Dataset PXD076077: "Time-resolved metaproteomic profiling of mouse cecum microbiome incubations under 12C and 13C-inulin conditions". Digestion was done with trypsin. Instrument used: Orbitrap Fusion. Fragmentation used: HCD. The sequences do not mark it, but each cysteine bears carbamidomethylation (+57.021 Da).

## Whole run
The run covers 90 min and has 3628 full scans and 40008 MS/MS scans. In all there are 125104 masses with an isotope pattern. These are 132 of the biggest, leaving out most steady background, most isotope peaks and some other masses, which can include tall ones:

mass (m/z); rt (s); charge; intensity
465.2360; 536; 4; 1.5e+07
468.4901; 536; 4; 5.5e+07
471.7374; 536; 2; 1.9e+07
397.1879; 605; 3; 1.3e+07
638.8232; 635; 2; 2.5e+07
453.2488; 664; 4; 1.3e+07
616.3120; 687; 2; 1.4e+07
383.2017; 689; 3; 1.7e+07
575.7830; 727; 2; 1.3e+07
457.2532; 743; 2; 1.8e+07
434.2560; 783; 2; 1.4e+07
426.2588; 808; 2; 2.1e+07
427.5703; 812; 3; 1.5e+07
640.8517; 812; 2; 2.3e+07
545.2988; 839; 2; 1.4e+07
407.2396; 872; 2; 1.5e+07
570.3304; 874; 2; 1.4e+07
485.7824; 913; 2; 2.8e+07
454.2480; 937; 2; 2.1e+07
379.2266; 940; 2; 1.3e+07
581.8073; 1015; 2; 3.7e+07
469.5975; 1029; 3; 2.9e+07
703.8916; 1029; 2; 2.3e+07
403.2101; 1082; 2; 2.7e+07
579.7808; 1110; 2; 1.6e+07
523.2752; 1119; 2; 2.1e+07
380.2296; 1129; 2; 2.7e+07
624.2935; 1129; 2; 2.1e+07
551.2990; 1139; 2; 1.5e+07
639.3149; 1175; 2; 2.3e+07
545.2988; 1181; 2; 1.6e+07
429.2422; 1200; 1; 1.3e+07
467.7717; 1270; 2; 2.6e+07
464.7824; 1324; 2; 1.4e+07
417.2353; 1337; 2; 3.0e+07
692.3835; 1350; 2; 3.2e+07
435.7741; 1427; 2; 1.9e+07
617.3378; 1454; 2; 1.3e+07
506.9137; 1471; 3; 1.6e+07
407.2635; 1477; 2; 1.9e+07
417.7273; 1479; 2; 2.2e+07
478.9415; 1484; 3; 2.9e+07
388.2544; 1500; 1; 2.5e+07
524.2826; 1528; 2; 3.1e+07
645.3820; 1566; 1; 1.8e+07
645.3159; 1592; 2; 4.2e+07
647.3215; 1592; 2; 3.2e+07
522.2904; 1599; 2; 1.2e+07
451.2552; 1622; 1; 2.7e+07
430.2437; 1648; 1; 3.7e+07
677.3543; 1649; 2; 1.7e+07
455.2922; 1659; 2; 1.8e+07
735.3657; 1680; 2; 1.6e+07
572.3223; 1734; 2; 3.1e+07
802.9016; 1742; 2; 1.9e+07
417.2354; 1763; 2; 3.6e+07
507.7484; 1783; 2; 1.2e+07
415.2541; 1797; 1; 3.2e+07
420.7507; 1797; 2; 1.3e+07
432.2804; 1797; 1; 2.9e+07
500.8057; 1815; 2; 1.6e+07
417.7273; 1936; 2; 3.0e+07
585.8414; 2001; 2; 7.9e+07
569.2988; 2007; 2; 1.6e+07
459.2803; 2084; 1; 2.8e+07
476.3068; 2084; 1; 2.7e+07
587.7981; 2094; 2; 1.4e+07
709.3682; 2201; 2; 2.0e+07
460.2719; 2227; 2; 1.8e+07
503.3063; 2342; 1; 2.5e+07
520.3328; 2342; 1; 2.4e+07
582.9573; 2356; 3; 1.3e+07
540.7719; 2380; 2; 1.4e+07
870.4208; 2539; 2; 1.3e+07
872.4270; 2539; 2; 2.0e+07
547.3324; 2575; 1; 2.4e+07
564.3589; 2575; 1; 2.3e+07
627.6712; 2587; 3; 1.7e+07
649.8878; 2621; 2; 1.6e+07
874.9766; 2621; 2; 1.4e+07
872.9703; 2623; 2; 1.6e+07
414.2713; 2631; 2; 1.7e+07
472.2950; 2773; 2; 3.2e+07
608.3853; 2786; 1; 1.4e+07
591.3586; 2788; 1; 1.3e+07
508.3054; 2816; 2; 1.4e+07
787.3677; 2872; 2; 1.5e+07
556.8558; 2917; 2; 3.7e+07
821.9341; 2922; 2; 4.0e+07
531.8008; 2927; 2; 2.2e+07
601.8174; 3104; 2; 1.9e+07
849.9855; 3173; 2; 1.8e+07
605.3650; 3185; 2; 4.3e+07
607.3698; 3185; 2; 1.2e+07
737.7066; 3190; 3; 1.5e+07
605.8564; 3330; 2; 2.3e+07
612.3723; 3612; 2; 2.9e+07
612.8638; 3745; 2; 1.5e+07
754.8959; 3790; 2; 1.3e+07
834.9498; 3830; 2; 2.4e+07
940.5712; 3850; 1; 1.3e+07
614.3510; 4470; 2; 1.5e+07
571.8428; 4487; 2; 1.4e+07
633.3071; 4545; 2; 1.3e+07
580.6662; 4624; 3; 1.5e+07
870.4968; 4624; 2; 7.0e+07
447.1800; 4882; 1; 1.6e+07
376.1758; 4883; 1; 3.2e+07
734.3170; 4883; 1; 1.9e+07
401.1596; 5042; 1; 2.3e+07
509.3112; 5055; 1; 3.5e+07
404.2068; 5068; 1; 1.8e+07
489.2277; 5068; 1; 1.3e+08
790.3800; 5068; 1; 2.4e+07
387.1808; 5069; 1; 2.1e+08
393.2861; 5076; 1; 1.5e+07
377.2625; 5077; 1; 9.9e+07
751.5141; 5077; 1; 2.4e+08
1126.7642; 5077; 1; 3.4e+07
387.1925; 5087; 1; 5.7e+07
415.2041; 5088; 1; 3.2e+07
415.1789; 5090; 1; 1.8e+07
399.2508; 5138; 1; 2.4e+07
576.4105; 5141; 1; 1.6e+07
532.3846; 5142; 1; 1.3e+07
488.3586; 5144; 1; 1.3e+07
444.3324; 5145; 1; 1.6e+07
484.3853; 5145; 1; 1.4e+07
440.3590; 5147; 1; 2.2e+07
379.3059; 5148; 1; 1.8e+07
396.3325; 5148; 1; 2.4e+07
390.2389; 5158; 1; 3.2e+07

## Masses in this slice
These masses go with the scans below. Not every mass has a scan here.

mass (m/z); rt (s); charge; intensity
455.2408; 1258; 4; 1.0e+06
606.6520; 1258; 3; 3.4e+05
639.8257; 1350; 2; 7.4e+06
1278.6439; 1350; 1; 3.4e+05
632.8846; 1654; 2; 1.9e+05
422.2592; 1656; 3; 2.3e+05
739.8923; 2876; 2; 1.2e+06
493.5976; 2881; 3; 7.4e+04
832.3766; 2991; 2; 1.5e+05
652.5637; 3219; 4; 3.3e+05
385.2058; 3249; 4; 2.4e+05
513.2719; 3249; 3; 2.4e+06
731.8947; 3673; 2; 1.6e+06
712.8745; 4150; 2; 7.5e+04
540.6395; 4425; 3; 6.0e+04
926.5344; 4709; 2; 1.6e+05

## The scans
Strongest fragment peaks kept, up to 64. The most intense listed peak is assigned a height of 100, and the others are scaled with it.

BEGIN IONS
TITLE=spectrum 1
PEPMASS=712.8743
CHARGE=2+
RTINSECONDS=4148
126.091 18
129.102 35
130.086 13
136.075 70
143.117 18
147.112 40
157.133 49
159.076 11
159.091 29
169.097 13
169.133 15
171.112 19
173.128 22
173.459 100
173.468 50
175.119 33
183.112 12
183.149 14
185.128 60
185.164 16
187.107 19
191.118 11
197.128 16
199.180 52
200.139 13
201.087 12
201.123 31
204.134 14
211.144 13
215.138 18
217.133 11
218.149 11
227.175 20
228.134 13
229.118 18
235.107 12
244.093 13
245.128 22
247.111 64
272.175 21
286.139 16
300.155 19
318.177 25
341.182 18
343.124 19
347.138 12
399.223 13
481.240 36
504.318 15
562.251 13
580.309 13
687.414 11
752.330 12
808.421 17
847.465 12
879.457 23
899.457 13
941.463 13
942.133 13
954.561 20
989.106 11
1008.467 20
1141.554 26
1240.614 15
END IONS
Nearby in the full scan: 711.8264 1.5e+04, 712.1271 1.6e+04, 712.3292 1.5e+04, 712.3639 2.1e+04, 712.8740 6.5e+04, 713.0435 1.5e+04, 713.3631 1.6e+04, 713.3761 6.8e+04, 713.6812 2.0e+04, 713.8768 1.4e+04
Proposed peptide: LAVDFADLVYNGK 0.99
Peak labels:
147.112: y1
204.134: y2
318.177: y3
481.240: y4
580.309: y5
808.421: y7
879.457: y8
1141.554: y10
1240.614: y11
185.128: b2
399.223: b4
129.102: y1-H2O
130.086: y1-NH3
187.107: y2-NH3
157.133: a2
286.139: int. AVD
300.155: int. ADL
136.075: imm. Y

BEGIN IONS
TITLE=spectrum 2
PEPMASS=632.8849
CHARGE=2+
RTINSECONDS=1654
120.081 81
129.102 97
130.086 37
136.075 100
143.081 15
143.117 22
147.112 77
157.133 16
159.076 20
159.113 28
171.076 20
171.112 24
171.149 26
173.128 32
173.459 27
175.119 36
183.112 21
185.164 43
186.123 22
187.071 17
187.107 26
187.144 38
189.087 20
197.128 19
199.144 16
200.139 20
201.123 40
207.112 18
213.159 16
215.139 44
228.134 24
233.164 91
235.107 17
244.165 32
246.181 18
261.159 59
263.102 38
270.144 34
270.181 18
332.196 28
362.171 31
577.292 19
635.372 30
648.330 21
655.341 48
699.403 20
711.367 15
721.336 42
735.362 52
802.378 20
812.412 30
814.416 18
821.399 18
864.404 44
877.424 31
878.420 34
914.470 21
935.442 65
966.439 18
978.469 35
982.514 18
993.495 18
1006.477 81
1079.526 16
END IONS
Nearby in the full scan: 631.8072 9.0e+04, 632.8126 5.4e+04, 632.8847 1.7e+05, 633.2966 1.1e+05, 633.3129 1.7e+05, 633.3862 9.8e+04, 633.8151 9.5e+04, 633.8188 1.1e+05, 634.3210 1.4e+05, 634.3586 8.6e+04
Proposed peptide: KPINIPAGVEVK 0.90
Peak labels:
147.112: y1
246.181: y2
699.403: y7
129.102: y1-H2O
130.086: y1-NH3

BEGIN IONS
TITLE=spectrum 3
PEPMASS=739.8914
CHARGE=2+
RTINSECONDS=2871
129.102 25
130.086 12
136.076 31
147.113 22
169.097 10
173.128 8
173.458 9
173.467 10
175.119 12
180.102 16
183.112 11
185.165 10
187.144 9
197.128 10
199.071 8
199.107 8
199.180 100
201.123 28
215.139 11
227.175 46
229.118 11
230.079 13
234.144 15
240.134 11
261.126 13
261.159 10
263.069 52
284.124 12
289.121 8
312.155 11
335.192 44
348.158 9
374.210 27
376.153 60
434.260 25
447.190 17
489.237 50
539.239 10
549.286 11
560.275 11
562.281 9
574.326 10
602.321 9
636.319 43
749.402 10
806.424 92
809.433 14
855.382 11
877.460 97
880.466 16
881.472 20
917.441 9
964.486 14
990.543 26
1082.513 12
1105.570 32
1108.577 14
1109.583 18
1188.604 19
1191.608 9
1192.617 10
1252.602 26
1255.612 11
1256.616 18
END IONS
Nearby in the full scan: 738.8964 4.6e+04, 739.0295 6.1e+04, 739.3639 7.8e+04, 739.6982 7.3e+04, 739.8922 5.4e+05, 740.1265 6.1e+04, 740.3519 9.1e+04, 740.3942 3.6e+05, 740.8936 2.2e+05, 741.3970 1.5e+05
Proposed peptide: IIM(ox)DLAGISDVTSK 0.99
Peak labels:
147.113: y1
234.144: y2
335.192: y3
434.260: y4
549.286: y5
636.319: y6
749.402: y7
806.424: y8
877.460: y9
990.543: y10
1105.570: y11
1252.602: y12
227.175: b2
374.210: b3
489.237: b4
602.321: b5
129.102: y1-H2O
130.086: y1-NH3
1188.604: y12-CH4SO
199.180: a2
574.326: a5
173.128: int. IS-CO
183.112: int. IS-H2O
201.123: int. IS
229.118: int. DL
261.126: int. IM(ox)
263.069: int. M(ox)D
376.153: int. IM(ox)D
447.190: int. M(ox)DLA

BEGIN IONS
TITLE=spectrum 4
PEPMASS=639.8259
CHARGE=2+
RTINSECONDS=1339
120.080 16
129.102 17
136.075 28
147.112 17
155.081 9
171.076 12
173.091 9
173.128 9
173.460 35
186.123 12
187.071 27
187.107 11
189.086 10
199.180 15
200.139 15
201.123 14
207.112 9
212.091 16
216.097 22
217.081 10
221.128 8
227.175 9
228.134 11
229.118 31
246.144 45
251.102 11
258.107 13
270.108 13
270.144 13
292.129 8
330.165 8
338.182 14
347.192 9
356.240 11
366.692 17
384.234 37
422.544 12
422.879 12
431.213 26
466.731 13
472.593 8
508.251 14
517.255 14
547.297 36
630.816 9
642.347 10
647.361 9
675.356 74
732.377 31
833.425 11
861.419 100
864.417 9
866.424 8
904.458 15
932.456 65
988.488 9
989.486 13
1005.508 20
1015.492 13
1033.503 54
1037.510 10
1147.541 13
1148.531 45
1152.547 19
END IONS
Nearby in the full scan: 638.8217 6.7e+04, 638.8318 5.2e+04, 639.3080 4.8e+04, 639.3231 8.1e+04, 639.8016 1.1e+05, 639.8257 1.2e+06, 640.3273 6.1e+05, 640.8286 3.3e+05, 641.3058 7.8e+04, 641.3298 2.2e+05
Proposed peptide: RGAVYQGEATNL 0.99
Peak labels:
246.144: y2
347.192: y3
384.234: b4
547.297: b5
675.356: b6
338.182: b6++
732.377: b7
366.692: b7++
861.419: b8
431.213: b8++
932.456: b9
466.731: b9++
1033.503: b10
517.255: b10++
1147.541: b11
228.134: y2-H2O
229.118: y2-NH3
330.165: y3-NH3
1015.492: b10-H2O
508.251: b10-H2O++
356.240: a4
647.361: a6
833.425: a8
904.458: a9
1005.508: a10
630.816: precursor-H2O++
155.081: int. AT-H2O
173.091: int. AT
187.071: int. GE
216.097: int. TN
258.107: int. GEA
292.129: int. YQ
136.075: imm. Y

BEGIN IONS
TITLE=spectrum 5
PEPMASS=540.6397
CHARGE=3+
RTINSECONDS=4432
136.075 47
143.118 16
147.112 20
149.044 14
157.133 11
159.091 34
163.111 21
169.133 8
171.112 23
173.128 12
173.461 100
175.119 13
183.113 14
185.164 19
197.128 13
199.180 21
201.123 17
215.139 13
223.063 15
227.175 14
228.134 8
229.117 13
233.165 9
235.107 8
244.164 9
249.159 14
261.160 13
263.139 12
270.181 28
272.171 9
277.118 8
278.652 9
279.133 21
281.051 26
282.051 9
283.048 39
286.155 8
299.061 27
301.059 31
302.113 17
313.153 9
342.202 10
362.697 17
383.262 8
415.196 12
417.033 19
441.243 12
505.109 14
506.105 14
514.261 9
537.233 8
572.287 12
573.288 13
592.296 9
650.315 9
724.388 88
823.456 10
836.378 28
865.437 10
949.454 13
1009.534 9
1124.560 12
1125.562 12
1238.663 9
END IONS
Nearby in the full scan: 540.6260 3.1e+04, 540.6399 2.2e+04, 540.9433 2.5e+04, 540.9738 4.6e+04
Proposed peptide: IGVILDWVPAHFPR 0.99
Peak labels:
175.119: y1
272.171: y2
278.652: y4++
724.388: y6
362.697: y6++
823.456: y7
1009.534: y8
1124.560: y9
171.112: b2
270.181: b3
383.262: b4
143.118: a2
342.202: int. ILD
415.196: int. LDW
514.261: int. LDWV
159.091: imm. W
1125.562: y9 13C

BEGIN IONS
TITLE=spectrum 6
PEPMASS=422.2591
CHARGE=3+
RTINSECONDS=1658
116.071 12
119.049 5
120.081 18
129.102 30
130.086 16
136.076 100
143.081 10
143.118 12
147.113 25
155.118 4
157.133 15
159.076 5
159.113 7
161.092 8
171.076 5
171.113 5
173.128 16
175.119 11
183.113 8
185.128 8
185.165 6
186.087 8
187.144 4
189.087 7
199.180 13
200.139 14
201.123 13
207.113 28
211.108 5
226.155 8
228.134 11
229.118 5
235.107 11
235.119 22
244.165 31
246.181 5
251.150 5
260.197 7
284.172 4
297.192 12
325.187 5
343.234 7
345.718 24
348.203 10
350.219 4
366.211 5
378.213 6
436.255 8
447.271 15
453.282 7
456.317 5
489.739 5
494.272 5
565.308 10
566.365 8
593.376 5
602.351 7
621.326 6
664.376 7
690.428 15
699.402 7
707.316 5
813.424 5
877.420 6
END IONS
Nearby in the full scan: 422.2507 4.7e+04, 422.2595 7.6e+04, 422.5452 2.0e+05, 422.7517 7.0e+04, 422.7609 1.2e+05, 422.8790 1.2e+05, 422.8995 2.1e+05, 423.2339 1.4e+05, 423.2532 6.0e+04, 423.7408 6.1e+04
Same neutral mass as scan 2, in a different charge state and at about the same time. Recurring here: that scan's y1, y2 and y7.
Proposed peptide: KPINIPAGVEVK 0.90
Peak labels:
147.113: y1
246.181: y2
602.351: y6
699.402: y7
226.155: b2
453.282: b4
566.365: b5
129.102: y1-H2O
130.086: y1-NH3
436.255: b4-NH3
Probable co-eluting peptide: YANLDPHIVPK/3 at m/z 422.90, with b2 235.107, y2 244.165, y3 343.234, y4 456.317, y5 593.376, y6 690.428

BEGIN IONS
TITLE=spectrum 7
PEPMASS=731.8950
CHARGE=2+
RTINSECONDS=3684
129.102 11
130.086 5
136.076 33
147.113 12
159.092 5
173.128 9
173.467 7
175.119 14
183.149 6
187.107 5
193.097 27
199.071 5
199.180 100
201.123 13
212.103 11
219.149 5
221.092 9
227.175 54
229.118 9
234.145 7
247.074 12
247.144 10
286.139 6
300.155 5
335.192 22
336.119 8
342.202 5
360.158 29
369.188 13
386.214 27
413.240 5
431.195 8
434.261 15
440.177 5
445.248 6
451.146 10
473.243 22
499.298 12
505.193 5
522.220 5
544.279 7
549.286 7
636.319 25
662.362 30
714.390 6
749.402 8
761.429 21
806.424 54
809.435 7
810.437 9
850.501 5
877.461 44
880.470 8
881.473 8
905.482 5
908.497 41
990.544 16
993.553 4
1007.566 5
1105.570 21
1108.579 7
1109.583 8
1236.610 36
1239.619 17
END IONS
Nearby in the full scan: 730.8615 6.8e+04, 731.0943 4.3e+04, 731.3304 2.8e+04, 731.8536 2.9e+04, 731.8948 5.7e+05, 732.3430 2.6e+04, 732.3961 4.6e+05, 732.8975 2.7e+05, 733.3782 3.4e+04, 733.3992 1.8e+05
Relative to scan 3, this peptide measures about 15.99 Da lighter. Recurring here: that scan's y4, y5, y6, y7, y8, y9, y10 and y11. Shifted by that mass: that scan's b4 to 473.243, y12 to 1236.610.
Proposed peptide: IIMDLAGISDVTSK 0.99
Peak labels:
147.113: y1
234.145: y2
335.192: y3
434.261: y4
549.286: y5
636.319: y6
749.402: y7
806.424: y8
877.461: y9
990.544: y10
1105.570: y11
1236.610: y12
227.175: b2
473.243: b4
714.390: b7
129.102: y1-H2O
130.086: y1-NH3
544.279: y11-H2O++
199.180: a2
445.248: a4
173.128: int. IS-CO
201.123: int. IS
229.118: int. DL
247.074: int. MD
300.155: int. DLA
360.158: int. IMD
431.195: int. MDLA

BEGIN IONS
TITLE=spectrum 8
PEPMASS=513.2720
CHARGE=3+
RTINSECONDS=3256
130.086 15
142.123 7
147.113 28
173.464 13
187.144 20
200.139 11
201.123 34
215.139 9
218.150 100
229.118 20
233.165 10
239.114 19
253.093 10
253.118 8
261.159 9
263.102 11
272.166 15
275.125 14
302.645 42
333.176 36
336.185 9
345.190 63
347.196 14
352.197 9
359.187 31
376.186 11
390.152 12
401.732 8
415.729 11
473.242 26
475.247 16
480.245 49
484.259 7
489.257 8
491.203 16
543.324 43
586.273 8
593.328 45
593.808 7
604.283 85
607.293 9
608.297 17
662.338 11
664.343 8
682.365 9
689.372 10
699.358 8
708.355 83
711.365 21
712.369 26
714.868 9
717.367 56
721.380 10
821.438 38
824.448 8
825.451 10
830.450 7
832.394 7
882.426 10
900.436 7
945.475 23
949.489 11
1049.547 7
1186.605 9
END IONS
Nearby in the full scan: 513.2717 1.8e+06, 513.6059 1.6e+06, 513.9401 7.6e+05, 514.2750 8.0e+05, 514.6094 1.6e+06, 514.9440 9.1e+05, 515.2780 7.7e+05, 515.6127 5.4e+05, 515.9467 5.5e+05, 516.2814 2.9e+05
Proposed peptide: LTHHDILDLFDAK 0.99
Peak labels:
147.113: y1
218.150: y2
333.176: y3
480.245: y4
593.328: y5
708.355: y6
821.438: y7
1049.547: y9
1186.605: y10
593.808: y10++
662.338: y11++
215.139: b2
352.197: b3
489.257: b4
604.283: b5
302.645: b5++
717.367: b6
359.187: b6++
830.450: b7
415.729: b7++
945.475: b8
473.242: b8++
130.086: y1-NH3
200.139: y2-H2O
201.123: y2-NH3
586.273: b5-H2O
699.358: b6-H2O
187.144: a2
689.372: a6
229.118: int. DI
233.165: int. LF-CO
239.114: int. TH
253.093: int. HD
261.159: int. LF
263.102: int. FD
275.125: int. HH
376.186: int. DLF
390.152: int. HHD
491.203: int. THHD

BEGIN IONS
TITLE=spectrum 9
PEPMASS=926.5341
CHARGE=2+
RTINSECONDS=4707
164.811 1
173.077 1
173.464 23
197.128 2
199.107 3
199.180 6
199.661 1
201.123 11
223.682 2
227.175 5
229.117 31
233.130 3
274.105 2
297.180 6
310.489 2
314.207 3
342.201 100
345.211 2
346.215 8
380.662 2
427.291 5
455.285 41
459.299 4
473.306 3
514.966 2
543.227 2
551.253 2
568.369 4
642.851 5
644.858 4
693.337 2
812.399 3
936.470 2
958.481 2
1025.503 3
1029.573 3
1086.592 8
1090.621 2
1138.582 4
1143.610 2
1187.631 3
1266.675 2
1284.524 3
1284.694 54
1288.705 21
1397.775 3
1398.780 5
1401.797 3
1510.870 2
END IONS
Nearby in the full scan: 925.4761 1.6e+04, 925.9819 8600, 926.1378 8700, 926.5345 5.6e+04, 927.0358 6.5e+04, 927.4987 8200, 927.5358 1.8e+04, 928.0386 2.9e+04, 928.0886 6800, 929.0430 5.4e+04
Proposed peptide: DLIIIPTGPMTNLAAALK 0.99
Peak labels:
473.306: y5
1029.573: y10
1086.592: y11
1187.631: y12
1284.694: y13
642.851: y13++
1397.775: y14
1510.870: y15
229.117: b2
342.201: b3
455.285: b4
568.369: b5
1266.675: b12
201.123: a2
314.207: a3
427.291: a4
199.107: int. PT
199.180: int. LI-CO
227.175: int. LI
1398.780: y14 13C

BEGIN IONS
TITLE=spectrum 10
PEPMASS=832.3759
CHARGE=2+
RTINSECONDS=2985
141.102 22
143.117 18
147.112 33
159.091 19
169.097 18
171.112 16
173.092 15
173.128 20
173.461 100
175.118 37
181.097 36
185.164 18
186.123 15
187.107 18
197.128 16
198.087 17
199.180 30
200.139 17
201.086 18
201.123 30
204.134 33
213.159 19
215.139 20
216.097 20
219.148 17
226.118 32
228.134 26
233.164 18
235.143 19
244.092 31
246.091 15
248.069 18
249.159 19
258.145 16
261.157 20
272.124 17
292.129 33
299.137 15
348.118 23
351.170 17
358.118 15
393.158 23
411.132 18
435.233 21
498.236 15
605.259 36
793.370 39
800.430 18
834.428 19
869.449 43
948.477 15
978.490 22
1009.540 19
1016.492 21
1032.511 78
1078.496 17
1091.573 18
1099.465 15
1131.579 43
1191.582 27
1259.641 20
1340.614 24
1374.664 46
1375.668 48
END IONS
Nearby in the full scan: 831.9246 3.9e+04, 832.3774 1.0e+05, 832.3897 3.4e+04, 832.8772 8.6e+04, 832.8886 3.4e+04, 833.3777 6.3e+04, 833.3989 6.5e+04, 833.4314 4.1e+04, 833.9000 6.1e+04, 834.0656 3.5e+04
Proposed peptide: GASCYILNTDAFM(ox)GK 0.90
Peak labels:
147.112: y1
204.134: y2
351.170: y3
498.236: y4
216.097: b3
186.123: y2-H2O
187.107: y2-NH3
948.477: y9-CH4SO
198.087: b3-H2O
358.118: b4-H2O

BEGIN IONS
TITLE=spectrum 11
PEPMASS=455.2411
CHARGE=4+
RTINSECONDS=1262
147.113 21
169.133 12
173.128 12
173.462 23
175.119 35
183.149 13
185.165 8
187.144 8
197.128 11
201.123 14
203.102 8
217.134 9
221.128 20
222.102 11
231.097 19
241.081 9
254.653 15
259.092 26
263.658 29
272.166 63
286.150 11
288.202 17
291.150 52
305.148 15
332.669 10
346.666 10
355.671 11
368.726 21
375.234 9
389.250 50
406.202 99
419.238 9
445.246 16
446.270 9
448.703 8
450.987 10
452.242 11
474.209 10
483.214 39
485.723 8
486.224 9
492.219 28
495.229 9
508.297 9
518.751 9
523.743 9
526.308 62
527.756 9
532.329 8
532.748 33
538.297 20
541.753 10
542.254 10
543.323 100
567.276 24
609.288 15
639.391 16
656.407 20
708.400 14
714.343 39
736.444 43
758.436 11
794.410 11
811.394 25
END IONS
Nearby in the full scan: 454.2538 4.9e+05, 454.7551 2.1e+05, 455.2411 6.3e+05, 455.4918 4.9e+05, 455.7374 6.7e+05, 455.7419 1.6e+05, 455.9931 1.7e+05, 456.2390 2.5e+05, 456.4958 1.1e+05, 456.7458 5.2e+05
Proposed peptide: REWHTEGSVPLHTLR 0.99
Peak labels:
175.119: y1
288.202: y2
389.250: y3
526.308: y4
263.658: y4++
639.391: y5
736.444: y6
368.726: y6++
286.150: b2
609.288: b4
305.148: b4++
355.671: b5++
448.703: b7++
492.219: b8++
541.753: b9++
508.297: y4-H2O
254.653: y4-H2O++
346.666: b5-H2O++
483.214: b8-H2O++
532.748: b9-H2O++
450.987: precursor-NH3++++
542.254: b9++ 13C

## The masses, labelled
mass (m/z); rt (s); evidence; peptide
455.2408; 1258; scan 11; REWHTEGSVPLHTLR
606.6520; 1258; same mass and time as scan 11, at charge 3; REWHTEGSVPLHTLR
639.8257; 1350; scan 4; RGAVYQGEATNL
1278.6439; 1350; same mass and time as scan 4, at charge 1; RGAVYQGEATNL
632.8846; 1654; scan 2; KPINIPAGVEVK
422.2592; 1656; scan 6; KPINIPAGVEVK
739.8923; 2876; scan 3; IIM(ox)DLAGISDVTSK
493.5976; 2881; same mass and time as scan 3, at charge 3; IIM(ox)DLAGISDVTSK
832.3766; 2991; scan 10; GASCYILNTDAFM(ox)GK
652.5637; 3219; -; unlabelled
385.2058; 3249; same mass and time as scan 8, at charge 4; LTHHDILDLFDAK
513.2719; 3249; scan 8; LTHHDILDLFDAK
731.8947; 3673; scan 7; IIMDLAGISDVTSK
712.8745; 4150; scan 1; LAVDFADLVYNGK
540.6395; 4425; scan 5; IGVILDWVPAHFPR
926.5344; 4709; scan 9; DLIIIPTGPMTNLAAALK